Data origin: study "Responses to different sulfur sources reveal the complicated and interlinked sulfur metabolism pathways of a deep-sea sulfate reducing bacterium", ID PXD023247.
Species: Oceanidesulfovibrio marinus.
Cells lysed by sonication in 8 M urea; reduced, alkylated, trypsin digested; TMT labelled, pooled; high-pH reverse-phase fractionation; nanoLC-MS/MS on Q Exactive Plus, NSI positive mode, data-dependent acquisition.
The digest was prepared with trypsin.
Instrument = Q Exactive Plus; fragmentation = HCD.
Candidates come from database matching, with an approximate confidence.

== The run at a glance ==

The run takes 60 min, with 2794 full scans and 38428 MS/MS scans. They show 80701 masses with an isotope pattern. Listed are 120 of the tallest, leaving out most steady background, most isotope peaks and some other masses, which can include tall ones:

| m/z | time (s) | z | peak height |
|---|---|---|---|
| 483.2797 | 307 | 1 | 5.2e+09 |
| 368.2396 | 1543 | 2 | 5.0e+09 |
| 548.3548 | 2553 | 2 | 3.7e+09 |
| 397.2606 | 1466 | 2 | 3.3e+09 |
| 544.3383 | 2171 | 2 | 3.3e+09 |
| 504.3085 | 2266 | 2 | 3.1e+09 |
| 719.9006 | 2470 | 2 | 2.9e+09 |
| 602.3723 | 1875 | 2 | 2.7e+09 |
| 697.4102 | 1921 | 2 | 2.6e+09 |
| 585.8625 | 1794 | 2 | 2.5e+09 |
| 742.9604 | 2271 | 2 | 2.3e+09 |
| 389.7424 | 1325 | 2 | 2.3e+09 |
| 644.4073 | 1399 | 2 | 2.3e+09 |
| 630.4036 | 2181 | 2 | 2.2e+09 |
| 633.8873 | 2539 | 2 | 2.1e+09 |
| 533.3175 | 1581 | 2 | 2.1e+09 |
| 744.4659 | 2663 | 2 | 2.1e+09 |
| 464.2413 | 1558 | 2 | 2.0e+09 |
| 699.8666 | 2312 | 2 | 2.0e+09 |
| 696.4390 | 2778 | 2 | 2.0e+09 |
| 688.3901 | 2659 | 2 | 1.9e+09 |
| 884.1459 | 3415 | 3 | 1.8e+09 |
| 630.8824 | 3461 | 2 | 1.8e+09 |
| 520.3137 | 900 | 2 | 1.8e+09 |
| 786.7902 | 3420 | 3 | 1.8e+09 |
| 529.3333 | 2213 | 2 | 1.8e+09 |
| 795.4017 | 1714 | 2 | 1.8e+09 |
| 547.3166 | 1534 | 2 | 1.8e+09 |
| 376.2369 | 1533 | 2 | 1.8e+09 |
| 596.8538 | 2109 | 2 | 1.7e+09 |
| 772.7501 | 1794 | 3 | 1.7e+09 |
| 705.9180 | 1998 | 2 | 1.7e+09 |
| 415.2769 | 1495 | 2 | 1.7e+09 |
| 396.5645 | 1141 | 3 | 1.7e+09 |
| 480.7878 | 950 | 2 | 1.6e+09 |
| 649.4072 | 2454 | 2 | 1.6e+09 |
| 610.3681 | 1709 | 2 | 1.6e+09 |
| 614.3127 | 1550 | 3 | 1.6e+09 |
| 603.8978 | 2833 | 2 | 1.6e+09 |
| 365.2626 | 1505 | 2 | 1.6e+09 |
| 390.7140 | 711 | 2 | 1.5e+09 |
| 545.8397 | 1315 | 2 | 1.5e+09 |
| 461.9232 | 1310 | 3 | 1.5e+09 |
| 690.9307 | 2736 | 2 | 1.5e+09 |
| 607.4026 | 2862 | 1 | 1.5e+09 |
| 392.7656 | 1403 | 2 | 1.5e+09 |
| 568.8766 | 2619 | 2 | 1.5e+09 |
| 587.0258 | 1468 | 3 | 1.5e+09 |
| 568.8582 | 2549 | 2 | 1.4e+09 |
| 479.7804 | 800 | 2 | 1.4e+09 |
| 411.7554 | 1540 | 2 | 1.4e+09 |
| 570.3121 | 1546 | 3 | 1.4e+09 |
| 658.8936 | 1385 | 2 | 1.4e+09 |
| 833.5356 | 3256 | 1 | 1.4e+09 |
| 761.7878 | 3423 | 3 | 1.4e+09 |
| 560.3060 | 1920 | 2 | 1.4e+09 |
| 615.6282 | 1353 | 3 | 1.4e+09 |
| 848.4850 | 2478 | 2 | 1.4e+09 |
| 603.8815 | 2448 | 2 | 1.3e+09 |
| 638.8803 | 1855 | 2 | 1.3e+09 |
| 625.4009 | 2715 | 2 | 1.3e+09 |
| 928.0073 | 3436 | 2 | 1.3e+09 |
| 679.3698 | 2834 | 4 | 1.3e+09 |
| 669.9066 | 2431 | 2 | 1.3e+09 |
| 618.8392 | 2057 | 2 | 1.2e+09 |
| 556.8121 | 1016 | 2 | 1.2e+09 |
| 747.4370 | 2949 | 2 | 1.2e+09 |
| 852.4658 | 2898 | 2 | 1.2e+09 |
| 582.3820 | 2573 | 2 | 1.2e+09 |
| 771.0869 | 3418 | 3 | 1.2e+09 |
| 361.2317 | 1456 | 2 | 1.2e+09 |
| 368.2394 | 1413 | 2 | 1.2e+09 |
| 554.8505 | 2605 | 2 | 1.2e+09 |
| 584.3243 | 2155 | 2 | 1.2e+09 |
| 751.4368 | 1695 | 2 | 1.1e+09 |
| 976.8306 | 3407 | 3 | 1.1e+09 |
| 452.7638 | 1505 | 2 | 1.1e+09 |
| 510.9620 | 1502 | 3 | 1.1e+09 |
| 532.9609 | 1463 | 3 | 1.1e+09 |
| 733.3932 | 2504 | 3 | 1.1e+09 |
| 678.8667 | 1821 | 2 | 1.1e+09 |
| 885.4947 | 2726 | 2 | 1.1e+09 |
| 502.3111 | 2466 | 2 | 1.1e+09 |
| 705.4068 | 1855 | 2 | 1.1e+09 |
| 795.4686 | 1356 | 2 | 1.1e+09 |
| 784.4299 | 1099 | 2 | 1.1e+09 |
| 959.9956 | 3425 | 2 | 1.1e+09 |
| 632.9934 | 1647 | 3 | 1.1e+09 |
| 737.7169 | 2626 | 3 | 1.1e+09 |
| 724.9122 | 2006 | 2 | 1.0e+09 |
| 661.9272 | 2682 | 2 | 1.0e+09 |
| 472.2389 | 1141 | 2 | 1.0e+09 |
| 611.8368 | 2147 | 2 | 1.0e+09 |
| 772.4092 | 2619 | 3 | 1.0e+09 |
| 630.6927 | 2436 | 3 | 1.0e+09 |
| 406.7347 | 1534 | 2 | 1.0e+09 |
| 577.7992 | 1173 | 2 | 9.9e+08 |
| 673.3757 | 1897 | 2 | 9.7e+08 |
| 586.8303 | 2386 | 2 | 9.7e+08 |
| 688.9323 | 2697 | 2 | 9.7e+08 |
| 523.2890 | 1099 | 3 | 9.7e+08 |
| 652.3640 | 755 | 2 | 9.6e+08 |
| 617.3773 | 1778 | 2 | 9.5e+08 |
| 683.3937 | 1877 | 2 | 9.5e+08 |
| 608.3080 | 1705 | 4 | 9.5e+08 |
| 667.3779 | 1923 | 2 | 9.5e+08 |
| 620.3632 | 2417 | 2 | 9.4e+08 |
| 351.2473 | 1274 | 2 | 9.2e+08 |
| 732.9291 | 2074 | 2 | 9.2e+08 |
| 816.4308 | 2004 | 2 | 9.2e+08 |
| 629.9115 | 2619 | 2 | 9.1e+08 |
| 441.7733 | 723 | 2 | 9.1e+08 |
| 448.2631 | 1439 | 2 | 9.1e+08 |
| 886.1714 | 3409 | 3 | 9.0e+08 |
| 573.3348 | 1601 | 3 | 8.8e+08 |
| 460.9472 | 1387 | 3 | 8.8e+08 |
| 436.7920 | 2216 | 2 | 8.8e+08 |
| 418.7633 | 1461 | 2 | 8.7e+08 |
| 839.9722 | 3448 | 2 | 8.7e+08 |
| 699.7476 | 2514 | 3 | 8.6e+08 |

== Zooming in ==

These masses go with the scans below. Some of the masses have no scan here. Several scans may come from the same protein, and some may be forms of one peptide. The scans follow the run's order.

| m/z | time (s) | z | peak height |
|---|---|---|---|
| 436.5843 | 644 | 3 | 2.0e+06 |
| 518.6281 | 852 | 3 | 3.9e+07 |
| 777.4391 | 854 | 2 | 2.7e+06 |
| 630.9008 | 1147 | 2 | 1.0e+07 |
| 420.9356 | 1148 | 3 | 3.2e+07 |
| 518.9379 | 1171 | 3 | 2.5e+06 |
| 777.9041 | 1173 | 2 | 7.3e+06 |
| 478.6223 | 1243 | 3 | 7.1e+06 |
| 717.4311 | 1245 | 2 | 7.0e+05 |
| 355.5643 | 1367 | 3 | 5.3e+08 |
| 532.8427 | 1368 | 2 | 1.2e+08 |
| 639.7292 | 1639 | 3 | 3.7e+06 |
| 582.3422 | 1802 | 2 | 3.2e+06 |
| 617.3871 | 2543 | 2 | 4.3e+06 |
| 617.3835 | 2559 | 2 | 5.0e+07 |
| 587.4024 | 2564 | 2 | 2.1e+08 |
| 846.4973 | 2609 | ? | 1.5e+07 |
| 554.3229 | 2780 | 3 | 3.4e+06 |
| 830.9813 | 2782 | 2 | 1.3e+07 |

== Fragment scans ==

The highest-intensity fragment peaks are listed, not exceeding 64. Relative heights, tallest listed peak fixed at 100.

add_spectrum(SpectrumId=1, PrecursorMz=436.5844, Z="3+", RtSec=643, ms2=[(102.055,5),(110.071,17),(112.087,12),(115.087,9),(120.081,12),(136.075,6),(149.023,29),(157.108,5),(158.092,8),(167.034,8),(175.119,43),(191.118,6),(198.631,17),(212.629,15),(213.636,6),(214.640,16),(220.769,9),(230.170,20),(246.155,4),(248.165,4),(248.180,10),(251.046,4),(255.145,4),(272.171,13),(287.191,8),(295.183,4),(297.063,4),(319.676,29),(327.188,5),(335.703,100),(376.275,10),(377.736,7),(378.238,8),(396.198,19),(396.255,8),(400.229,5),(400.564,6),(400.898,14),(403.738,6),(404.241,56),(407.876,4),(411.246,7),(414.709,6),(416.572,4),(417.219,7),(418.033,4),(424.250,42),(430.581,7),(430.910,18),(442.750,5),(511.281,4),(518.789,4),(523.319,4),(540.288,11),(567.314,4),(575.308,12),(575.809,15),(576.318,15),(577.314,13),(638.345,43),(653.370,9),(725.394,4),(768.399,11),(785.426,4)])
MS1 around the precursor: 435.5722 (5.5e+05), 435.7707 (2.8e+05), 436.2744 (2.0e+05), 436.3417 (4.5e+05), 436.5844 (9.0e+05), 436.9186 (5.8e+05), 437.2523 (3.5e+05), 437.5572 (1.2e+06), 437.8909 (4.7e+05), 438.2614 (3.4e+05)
Fragment assignments: 175.119 is y1 | 272.171 is y2 | 214.640 is y3++ | 335.703 is y5++ | 785.426 is y6 | 442.750 is y7++ | 511.281 is y8++ | 287.191 is b1 | 424.250 is b2 | 212.629 is b2++ | 523.319 is b3 | 638.345 is b4 | 319.676 is b4++ | 518.789 is b7++ | 567.314 is b8++ | 157.108 is y1-H2O | 158.092 is y1-NH3 | 255.145 is y2-NH3 | 411.246 is y3-NH3 | 540.288 is y4-NH3 | 653.370 is y5-NH3 | 327.188 is y5-NH3++ | 768.399 is y6-NH3 | 396.255 is a2 | 430.581 is precursor-H2O+++ | 430.910 is precursor-NH3+++ | 102.055 is immonium E | 110.071 is immonium H | 112.087 is immonium R-NH3 | 230.170 is cleaved tag
Top candidate: [TMT6plex]-GHVDLERPR
Match confidence: 99%
Competing matches: none in contention
From: Outer membrane lipoprotein carrier protein LolA (E8L03_03780, A0ABX6NE70)

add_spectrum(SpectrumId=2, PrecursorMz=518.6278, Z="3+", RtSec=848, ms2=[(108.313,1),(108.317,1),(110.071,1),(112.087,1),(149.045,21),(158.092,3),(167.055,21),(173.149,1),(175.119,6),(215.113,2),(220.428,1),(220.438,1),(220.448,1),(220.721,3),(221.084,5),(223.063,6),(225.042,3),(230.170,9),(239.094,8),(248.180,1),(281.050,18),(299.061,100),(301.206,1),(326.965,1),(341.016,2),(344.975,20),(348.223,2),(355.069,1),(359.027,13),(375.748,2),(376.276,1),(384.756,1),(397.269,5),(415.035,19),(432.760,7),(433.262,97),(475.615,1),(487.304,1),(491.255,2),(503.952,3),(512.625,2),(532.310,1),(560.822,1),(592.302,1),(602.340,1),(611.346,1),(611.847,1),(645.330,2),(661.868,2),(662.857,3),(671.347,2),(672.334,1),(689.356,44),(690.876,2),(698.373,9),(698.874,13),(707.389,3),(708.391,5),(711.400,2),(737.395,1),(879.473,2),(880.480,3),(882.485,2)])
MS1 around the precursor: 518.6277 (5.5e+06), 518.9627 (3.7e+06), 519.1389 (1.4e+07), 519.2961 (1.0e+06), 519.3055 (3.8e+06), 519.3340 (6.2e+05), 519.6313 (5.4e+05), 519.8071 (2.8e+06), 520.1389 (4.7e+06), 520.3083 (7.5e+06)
Fragment assignments: 175.119 is y1 | 491.255 is y5 | 592.302 is y6 | 689.356 is y7 | 375.748 is b2++ | 433.262 is b3++ | 532.310 is b5++ | 560.822 is b6++ | 611.346 is b7++ | 661.868 is b8++ | 158.092 is y1-NH3 | 215.113 is y2-NH3 | 671.347 is y7-H2O | 672.334 is y7-NH3 | 602.340 is b7-H2O++ | 512.625 is precursor-H2O+++ | 112.087 is immonium R-NH3 | 230.170 is cleaved tag | 611.847 is b7++ isotope
Top candidate: [TMT6plex]-YK[TMT6plex]DPTGTTGR
Match confidence: 99%
Competing matches: none in contention
From: MCE family protein (DQK91_08325, A0A6P1ZIE9)

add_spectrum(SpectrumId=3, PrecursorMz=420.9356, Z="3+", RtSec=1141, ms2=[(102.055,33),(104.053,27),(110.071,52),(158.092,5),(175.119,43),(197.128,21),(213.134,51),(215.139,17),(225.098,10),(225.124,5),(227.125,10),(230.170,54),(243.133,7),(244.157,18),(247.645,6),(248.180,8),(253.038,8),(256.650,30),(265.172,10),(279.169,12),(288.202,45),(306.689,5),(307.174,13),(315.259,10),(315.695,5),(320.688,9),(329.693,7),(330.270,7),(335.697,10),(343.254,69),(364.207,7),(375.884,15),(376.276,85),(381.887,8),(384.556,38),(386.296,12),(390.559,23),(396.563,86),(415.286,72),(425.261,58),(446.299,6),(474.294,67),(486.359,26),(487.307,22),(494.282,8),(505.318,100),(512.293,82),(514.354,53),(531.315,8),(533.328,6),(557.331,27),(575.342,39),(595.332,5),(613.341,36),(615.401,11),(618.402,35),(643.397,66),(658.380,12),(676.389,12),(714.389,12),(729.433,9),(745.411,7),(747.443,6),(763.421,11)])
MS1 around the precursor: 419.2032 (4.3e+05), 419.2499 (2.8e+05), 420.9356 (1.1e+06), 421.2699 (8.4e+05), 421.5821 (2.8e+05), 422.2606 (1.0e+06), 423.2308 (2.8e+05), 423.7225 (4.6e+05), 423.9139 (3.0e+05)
Fragment assignments: 376.276 is y1 | 505.318 is y2 | 618.402 is y3 | 747.443 is y4 | 415.286 is b2 | 514.354 is b3 | 643.397 is b4 | 487.307 is y2-H2O | 244.157 is y2-H2O++ | 729.433 is y4-H2O | 330.270 is a1 | 486.359 is a3 | 615.401 is a4 | 102.055 is immonium E | 230.170 is cleaved tag
Top candidate: K[TMT6plex]GVEIEK[TMT6plex]
Match confidence: 85%
Competing matches: anything else (prob. 15%)
From: Small ribosomal subunit protein uS3 (rpsC, A0A6P1ZF95)

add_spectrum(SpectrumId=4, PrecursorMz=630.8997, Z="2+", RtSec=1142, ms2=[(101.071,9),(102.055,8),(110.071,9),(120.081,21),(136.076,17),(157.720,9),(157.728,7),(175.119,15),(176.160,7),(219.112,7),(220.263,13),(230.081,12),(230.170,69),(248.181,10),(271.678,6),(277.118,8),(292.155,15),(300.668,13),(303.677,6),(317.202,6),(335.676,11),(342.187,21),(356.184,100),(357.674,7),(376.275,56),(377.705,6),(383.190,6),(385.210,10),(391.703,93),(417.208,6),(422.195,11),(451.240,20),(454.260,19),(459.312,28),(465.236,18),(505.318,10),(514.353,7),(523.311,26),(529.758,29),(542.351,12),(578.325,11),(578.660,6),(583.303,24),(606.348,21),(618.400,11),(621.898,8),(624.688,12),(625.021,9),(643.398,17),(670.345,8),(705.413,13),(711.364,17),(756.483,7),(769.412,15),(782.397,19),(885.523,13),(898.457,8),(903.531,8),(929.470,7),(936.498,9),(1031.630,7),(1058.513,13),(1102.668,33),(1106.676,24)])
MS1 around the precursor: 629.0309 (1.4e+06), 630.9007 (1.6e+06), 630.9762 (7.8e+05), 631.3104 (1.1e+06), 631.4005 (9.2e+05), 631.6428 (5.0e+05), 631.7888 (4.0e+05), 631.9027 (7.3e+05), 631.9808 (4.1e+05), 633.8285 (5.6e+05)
Fragment assignments: 376.275 is y1 | 505.318 is y2 | 618.400 is y3 | 903.531 is y6 | 514.353 is b3 | 643.398 is b4 | 756.483 is b5 | 885.523 is b6 | 621.898 is precursor-H2O++ | 102.055 is immonium E | 230.170 is cleaved tag
Top candidate: K[TMT6plex]GVEIEK[TMT6plex]
Match confidence: 40%
Competing matches: [TMT6plex]-KGVEIEK[TMT6plex] (prob. 35%); anything else (prob. 25%)
From: Small ribosomal subunit protein uS3 (rpsC, A0A6P1ZF95), if the peptide is right

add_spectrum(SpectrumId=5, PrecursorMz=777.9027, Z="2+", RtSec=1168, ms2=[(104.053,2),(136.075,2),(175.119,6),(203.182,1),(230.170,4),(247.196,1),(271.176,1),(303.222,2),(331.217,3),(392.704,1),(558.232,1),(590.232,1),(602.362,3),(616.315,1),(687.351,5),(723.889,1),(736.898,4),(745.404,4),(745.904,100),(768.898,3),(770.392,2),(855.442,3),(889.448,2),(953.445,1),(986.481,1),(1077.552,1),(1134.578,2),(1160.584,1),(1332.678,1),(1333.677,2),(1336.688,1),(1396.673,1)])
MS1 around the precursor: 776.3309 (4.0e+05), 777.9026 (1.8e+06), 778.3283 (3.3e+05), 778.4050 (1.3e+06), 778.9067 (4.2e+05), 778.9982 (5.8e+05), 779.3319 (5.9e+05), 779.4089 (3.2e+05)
Fragment assignments: 175.119 is y1 | 602.362 is y6 | 1077.552 is y11 | 331.217 is b1 | 953.445 is b7 | 271.176 is y2-NH3 | 1160.584 is y12-CH4SO | 889.448 is b7-CH4SO | 303.222 is a1 | 745.904 is precursor-CH4SO++ | 768.898 is precursor-H2O++ | 104.053 is immonium M | 230.170 is cleaved tag
Top candidate: [TMT6plex]-TM[Oxidation]SATSEVGSAIR
Match confidence: 90%
Competing matches: none in contention
From: HAMP domain-containing protein (E8L03_08065, A0ABX6NGQ5)

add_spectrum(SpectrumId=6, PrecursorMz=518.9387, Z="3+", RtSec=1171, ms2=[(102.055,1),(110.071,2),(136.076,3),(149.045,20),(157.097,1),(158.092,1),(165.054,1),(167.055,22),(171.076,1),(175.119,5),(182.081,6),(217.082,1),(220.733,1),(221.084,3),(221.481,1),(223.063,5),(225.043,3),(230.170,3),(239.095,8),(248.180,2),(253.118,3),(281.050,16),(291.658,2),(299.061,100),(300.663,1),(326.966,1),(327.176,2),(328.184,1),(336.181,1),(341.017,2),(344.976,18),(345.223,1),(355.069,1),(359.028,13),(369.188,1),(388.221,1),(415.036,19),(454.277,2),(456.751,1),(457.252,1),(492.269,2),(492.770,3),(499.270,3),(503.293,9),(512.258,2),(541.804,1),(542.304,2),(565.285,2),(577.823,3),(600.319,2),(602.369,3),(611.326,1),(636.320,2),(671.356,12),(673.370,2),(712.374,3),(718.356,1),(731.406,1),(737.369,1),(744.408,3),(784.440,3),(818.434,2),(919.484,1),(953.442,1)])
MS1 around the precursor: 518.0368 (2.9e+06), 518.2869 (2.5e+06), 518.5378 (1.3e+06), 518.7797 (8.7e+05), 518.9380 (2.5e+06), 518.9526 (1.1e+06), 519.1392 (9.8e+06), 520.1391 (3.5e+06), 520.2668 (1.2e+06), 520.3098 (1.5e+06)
Fragment assignments: 175.119 is y1 | 503.293 is y5 | 731.406 is y7 | 818.434 is y8 | 919.484 is y9 | 565.285 is b3 | 636.320 is b4 | 737.369 is b5 | 953.442 is b7 | 158.092 is y1-NH3 | 102.055 is immonium E | 230.170 is cleaved tag
Top candidate: [TMT6plex]-TM[Oxidation]SATSEVGSAIR
Match confidence: 90%
Competing matches: none in contention
From: HAMP domain-containing protein (E8L03_08065, A0ABX6NGQ5)
Further peaks fit a co-eluting peptide: [TMT6plex]-GEVSAAVTVEAHR (3+), giving 512.258 is y4 | 611.326 is y5 | 673.370 is b5 | 712.374 is y6 | 744.408 is b6

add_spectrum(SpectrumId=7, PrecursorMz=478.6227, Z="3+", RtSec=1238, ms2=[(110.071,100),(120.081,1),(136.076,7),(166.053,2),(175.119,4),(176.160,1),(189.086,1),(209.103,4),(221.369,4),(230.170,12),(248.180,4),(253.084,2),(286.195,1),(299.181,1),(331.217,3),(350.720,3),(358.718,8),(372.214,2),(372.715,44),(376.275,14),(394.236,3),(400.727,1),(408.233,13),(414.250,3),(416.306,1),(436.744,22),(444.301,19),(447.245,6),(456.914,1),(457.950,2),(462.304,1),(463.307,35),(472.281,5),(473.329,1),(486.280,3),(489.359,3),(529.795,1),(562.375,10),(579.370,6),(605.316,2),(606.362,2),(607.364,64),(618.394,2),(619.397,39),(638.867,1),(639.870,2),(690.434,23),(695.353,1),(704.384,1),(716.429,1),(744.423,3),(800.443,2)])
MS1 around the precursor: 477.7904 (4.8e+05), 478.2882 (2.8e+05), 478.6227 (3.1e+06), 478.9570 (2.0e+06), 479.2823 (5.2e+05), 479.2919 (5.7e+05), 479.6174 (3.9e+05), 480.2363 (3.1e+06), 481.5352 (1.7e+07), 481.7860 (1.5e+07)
Fragment assignments: 376.275 is y1 | 463.307 is y2 | 562.375 is y3 | 619.397 is y4 | 690.434 is y5 | 414.250 is y6++ | 331.217 is b1 | 444.301 is b2 | 607.364 is b3 | 744.423 is b4 | 372.715 is b4++ | 408.233 is b5++ | 436.744 is b6++ | 486.280 is b7++ | 529.795 is b8++ | 416.306 is a2 | 579.370 is a3 | 716.429 is a4 | 209.103 is int HA | 110.071 is immonium H | 136.076 is immonium Y | 230.170 is cleaved tag
Top candidate: [TMT6plex]-TLYHAGVSK[TMT6plex]
Match confidence: 99%
Competing matches: none in contention
From: Small ribosomal subunit protein uS3 (rpsC, A0A6P1ZF95)

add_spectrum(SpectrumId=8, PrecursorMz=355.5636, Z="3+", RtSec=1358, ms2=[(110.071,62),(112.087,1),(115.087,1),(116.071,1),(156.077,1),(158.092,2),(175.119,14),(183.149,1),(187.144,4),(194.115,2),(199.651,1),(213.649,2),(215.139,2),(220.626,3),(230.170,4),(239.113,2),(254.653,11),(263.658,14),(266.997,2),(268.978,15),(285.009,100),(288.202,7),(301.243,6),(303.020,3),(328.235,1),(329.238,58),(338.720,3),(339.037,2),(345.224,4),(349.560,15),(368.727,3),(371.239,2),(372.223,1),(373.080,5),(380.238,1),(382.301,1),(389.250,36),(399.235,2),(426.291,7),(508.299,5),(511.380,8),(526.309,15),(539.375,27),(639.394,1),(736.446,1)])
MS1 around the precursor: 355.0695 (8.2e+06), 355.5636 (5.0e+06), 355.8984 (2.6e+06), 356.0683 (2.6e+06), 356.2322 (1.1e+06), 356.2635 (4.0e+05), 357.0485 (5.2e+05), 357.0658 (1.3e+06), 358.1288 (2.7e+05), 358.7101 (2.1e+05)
Fragment assignments: 175.119 is y1 | 288.202 is y2 | 389.250 is y3 | 526.309 is y4 | 263.658 is y4++ | 639.394 is y5 | 736.446 is y6 | 368.727 is y6++ | 329.238 is b1 | 426.291 is b2 | 539.375 is b3 | 338.720 is b4++ | 158.092 is y1-NH3 | 371.239 is y3-H2O | 372.223 is y3-NH3 | 508.299 is y4-H2O | 254.653 is y4-H2O++ | 380.238 is b5-H2O++ | 301.243 is a1 | 511.380 is a3 | 349.560 is precursor-H2O+++ | 187.144 is int TL-CO | 215.139 is int TL | 239.113 is int HT | 110.071 is immonium H | 112.087 is immonium R-NH3 | 230.170 is cleaved tag
Top candidate: [TMT6plex]-VPLHTLR
Match confidence: 99%
Competing matches: none in contention
From: Small ribosomal subunit protein uS3 (rpsC, A0A6P1ZF95)

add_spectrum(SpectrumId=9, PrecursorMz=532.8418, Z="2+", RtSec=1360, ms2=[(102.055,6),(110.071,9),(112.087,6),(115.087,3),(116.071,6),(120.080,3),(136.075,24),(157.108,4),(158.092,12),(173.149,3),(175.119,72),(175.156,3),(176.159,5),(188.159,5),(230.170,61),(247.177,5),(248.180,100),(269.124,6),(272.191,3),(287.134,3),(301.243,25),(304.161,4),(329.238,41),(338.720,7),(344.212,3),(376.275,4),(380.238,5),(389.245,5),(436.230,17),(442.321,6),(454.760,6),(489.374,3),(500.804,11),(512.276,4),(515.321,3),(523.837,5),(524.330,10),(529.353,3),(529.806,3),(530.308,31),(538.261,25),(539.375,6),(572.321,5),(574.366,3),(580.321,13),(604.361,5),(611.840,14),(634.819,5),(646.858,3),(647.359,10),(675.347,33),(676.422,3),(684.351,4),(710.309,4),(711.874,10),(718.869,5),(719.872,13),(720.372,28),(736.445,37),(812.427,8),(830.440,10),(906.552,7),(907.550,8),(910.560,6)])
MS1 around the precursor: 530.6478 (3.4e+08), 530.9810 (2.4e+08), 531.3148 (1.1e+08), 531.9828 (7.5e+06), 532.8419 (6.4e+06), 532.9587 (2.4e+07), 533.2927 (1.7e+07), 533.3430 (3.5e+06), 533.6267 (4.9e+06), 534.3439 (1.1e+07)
Same neutral mass as scan 8, in a different charge state and at about the same time. Shared peaks include that scan's b1, b3, b4++, y1, y3 and y6.
Fragment assignments: 175.119 is y1 | 389.245 is y3 | 736.445 is y6 | 329.238 is b1 | 539.375 is b3 | 338.720 is b4++ | 157.108 is y1-H2O | 158.092 is y1-NH3 | 380.238 is b5-H2O++ | 301.243 is a1 | 523.837 is precursor-H2O++ | 524.330 is precursor-NH3++ | 110.071 is immonium H | 112.087 is immonium R-NH3 | 230.170 is cleaved tag
Top candidate: [TMT6plex]-VPLHTLR
Match confidence: 85%
Competing matches: anything else (prob. 15%)
From: Small ribosomal subunit protein uS3 (rpsC, A0A6P1ZF95)

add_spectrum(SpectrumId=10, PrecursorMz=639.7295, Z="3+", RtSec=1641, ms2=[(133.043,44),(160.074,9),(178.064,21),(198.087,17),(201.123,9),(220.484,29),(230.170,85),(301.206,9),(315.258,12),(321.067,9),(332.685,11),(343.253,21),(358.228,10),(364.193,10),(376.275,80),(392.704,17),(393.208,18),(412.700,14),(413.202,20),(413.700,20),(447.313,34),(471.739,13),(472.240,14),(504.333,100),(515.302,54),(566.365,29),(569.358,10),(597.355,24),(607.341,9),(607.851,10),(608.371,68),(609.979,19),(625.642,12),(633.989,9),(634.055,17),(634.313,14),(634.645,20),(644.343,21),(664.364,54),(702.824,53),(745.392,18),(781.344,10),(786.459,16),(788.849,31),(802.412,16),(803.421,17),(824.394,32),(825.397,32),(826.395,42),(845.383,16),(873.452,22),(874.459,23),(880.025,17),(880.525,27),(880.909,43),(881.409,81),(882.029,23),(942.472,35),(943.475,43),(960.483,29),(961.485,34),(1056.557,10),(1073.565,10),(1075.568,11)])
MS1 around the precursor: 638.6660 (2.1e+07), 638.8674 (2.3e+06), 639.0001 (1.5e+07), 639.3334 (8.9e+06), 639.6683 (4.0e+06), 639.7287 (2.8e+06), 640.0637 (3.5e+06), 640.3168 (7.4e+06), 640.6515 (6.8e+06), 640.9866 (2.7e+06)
Fragment assignments: -
Top candidate: not identified

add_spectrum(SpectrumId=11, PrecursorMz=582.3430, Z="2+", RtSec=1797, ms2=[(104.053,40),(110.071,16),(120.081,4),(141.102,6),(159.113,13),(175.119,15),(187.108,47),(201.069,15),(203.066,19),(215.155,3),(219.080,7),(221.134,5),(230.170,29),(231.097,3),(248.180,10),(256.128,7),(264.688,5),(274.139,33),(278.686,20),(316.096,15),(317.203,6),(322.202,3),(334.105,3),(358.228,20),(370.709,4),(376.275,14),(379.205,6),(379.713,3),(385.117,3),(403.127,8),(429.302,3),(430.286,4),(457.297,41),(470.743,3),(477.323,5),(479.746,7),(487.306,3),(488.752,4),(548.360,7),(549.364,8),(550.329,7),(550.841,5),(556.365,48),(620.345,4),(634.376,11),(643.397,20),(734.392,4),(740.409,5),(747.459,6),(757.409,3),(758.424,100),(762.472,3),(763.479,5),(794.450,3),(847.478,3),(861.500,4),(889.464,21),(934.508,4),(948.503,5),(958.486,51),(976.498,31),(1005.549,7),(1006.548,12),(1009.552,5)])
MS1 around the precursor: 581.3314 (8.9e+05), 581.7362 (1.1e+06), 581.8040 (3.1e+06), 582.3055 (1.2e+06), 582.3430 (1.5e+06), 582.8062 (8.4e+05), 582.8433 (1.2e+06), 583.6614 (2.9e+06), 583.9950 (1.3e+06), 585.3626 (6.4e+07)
Fragment assignments: 175.119 is y1 | 734.392 is y6 | 847.478 is y7 | 317.203 is b1 | 430.286 is b2 | 487.306 is b3 | 634.376 is b4 | 747.459 is b5 | 861.500 is b6 | 120.081 is immonium F | 230.170 is cleaved tag
Top candidate: [TMT6plex]-SIGFINQR
Match confidence: 90%
Competing matches: none in contention
From: MCE family protein (DQK91_08325, A0A6P1ZIE9)

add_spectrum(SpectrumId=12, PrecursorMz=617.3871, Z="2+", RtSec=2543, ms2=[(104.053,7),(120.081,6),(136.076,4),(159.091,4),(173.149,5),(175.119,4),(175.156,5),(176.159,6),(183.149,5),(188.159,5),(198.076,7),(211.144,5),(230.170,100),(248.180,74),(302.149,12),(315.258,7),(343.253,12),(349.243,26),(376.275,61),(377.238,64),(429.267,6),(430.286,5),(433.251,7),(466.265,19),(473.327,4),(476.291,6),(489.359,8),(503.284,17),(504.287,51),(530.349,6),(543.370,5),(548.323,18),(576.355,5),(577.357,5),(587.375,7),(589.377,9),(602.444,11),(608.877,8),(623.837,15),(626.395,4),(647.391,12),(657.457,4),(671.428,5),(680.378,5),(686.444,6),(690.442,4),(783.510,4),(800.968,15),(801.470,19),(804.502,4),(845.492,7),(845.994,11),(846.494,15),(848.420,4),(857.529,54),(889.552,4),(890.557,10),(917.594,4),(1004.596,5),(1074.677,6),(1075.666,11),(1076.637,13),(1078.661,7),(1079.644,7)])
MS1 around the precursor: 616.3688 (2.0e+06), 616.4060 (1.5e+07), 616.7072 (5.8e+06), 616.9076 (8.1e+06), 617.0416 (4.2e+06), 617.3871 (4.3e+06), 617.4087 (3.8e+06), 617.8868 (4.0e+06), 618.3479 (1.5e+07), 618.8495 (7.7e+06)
Fragment assignments: 376.275 is y1 | 548.323 is y3 | 647.391 is y4 | 857.529 is y6 | 429.267 is y6++ | 377.238 is b1 | 587.375 is b3 | 686.444 is b4 | 349.243 is a1 | 120.081 is immonium F | 230.170 is cleaved tag
Top candidate: [TMT6plex]-FPLVGDK[TMT6plex]
Match confidence: 95%
Competing matches: none in contention
From: HAMP domain-containing protein (E8L03_08065, A0ABX6NGQ5)

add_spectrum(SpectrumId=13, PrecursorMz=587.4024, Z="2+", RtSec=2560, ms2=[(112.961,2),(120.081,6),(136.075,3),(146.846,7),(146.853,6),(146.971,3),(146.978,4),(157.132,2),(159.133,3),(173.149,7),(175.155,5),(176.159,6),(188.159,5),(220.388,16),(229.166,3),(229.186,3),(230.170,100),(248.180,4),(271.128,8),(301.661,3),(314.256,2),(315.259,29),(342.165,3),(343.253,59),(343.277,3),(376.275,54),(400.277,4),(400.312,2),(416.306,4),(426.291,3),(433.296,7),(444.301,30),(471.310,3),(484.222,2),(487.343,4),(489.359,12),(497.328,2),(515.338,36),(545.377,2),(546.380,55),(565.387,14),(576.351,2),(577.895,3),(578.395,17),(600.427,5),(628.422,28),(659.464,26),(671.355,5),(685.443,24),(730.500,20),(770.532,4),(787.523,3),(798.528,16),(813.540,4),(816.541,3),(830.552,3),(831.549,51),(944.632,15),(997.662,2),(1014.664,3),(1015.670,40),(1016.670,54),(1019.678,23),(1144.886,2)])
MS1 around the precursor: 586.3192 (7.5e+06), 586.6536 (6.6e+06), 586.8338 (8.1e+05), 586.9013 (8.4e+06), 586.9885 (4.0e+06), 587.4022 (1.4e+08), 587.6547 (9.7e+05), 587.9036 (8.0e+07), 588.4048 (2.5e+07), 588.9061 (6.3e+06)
Fragment assignments: 376.275 is y1 | 489.359 is y2 | 546.380 is y3 | 659.464 is y4 | 730.500 is y5 | 831.549 is y6 | 343.253 is b1 | 444.301 is b2 | 515.338 is b3 | 628.422 is b4 | 685.443 is b5 | 798.528 is b6 | 813.540 is y6-H2O | 426.291 is b2-H2O | 497.328 is b3-H2O | 315.259 is a1 | 416.306 is a2 | 487.343 is a3 | 600.427 is a4 | 770.532 is a6 | 578.395 is precursor-H2O++ | 230.170 is cleaved tag
Top candidate: [TMT6plex]-LTALGIK[TMT6plex]
Match confidence: 99%
Competing matches: none in contention
From: Proline/glycine betaine ABC transporter permease (DQK91_03145, A0A6P1ZMT7)

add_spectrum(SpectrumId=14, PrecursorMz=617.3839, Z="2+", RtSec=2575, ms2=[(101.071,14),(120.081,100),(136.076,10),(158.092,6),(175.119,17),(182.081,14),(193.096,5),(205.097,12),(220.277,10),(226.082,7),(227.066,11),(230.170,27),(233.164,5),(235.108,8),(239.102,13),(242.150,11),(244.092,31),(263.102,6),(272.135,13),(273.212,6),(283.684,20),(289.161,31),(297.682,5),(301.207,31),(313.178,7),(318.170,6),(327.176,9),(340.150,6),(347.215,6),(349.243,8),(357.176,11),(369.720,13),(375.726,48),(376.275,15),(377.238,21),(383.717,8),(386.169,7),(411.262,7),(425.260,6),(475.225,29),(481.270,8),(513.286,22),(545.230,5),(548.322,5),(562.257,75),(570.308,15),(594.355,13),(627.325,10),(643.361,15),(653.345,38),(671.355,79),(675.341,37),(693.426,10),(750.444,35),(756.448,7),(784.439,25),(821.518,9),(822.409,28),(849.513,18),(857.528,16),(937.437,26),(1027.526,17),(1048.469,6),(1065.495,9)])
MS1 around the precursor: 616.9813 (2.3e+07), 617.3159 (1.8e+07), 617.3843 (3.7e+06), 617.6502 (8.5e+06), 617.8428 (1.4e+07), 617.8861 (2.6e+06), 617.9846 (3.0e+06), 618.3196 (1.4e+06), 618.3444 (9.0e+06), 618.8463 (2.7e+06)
The same precursor as scan 12. Shared peaks include that scan's b1, y1, y3 and y6.
Fragment assignments: 376.275 is y1 | 548.322 is y3 | 857.528 is y6 | 377.238 is b1 | 349.243 is a1 | 120.081 is immonium F | 230.170 is cleaved tag
Top candidate: [TMT6plex]-FPLVGDK[TMT6plex]
Match confidence: 80%
Competing matches: anything else (prob. 20%)
From: HAMP domain-containing protein (E8L03_08065, A0ABX6NGQ5), if the peptide is right
Further peaks fit a co-eluting peptide: [TMT6plex]-APDGTLQDFLSGENR (3+), giving 175.119 is y1 | 289.161 is y2 | 475.225 is y4 | 513.286 is b3 | 562.257 is y5 | 570.308 is b4 | 671.355 is b5 | 675.341 is y6 | 784.439 is b6 | 822.409 is y7 | 937.437 is y8 | 1027.526 is b8 | 1065.495 is y9

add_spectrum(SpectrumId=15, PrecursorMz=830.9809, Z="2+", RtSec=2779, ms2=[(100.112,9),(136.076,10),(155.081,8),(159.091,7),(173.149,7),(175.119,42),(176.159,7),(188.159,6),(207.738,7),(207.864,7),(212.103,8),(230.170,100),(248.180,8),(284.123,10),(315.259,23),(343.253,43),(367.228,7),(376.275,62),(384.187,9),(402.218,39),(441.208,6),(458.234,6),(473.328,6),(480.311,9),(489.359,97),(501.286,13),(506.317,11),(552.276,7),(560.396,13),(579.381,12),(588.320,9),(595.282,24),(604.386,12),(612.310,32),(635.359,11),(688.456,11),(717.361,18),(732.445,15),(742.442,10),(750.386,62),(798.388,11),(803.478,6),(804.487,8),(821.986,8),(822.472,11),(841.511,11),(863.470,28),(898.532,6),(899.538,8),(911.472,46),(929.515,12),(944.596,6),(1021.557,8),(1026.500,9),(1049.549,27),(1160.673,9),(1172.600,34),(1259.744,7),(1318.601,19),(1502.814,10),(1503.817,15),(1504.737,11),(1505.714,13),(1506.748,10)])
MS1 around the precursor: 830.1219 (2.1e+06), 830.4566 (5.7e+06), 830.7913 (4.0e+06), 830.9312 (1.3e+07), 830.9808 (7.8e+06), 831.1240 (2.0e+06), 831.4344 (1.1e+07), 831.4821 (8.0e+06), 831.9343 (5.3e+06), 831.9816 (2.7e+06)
Fragment assignments: 376.275 is y1 | 489.359 is y2 | 604.386 is y3 | 732.445 is y4 | 944.596 is y6 | 1160.673 is y8 | 1259.744 is y9 | 402.218 is b2 | 501.286 is b3 | 588.320 is b4 | 717.361 is b5 | 929.515 is b7 | 1172.600 is b9 | 822.472 is precursor-NH3++ | 230.170 is cleaved tag
Top candidate: [TMT6plex]-GDVSEIVQDLK[TMT6plex]
Match confidence: 99%
Competing matches: none in contention
From: MCE family protein (DQK91_08325, A0A6P1ZIE9)
Further peaks fit a co-eluting peptide: [TMT6plex]-HIVYVGPGELEDFDGAAIK[TMT6plex] (3+), giving 480.311 is b2 | 560.396 is y3 | 579.381 is b3 | 688.456 is y5 | 742.442 is b4 | 803.478 is y6 | 841.511 is b5 | 898.532 is b6

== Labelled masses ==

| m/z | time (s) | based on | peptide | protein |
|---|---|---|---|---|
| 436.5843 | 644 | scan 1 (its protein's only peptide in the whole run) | [TMT6plex]-GHVDLERPR | Outer membrane lipoprotein carrier protein LolA (A0ABX6NE70) (rests on one peptide) |
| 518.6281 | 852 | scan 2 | [TMT6plex]-YK[TMT6plex]DPTGTTGR | MCE family protein (A0A6P1ZIE9) |
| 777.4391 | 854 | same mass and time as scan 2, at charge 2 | [TMT6plex]-YK[TMT6plex]DPTGTTGR | MCE family protein (A0A6P1ZIE9) |
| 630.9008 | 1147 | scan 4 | K[TMT6plex]GVEIEK[TMT6plex] (only a guess) | rpsC, if the peptide is right |
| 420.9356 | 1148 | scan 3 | K[TMT6plex]GVEIEK[TMT6plex] | rpsC |
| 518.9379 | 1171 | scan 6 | [TMT6plex]-TM[Oxidation]SATSEVGSAIR | HAMP domain-containing protein (A0ABX6NGQ5) |
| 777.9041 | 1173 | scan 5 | [TMT6plex]-TM[Oxidation]SATSEVGSAIR | HAMP domain-containing protein (A0ABX6NGQ5) |
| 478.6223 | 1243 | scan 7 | [TMT6plex]-TLYHAGVSK[TMT6plex] | rpsC |
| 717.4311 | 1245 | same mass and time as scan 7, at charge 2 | [TMT6plex]-TLYHAGVSK[TMT6plex] | rpsC |
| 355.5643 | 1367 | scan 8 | [TMT6plex]-VPLHTLR | rpsC |
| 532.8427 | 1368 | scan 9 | [TMT6plex]-VPLHTLR | rpsC |
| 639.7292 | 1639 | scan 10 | unknown | - |
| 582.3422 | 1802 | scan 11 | [TMT6plex]-SIGFINQR | MCE family protein (A0A6P1ZIE9) |
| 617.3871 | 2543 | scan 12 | [TMT6plex]-FPLVGDK[TMT6plex] | HAMP domain-containing protein (A0ABX6NGQ5) |
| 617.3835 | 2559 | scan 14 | [TMT6plex]-FPLVGDK[TMT6plex] (uncertain) | HAMP domain-containing protein (A0ABX6NGQ5), if the peptide is right |
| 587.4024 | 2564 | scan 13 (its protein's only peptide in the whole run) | [TMT6plex]-LTALGIK[TMT6plex] | Proline/glycine betaine ABC transporter permease (A0A6P1ZMT7) (rests on one peptide) |
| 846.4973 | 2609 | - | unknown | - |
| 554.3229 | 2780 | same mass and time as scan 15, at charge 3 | [TMT6plex]-GDVSEIVQDLK[TMT6plex] | MCE family protein (A0A6P1ZIE9) |
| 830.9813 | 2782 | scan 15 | [TMT6plex]-GDVSEIVQDLK[TMT6plex] | MCE family protein (A0A6P1ZIE9) |

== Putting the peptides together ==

- Scans 2, 11 and 15: 3 peptides of MCE family protein (DQK91_08325, A0A6P1ZIE9). These scans cover residues 70-87 and 341-351 of its 385 residues.
- Scans 3, 7, 8 and 9: 3 peptides of Small ribosomal subunit protein uS3 (rpsC, A0A6P1ZF95). These scans cover residues 45-53, 79-85 and 172-178 of its 213 residues. Scan 4 may belong here too.
- Scans 5, 6 and 12: 2 peptides of HAMP domain-containing protein (E8L03_08065, A0ABX6NGQ5). These scans cover residues 242-248 and 690-702 of its 808 residues. Scan 14 may belong here too.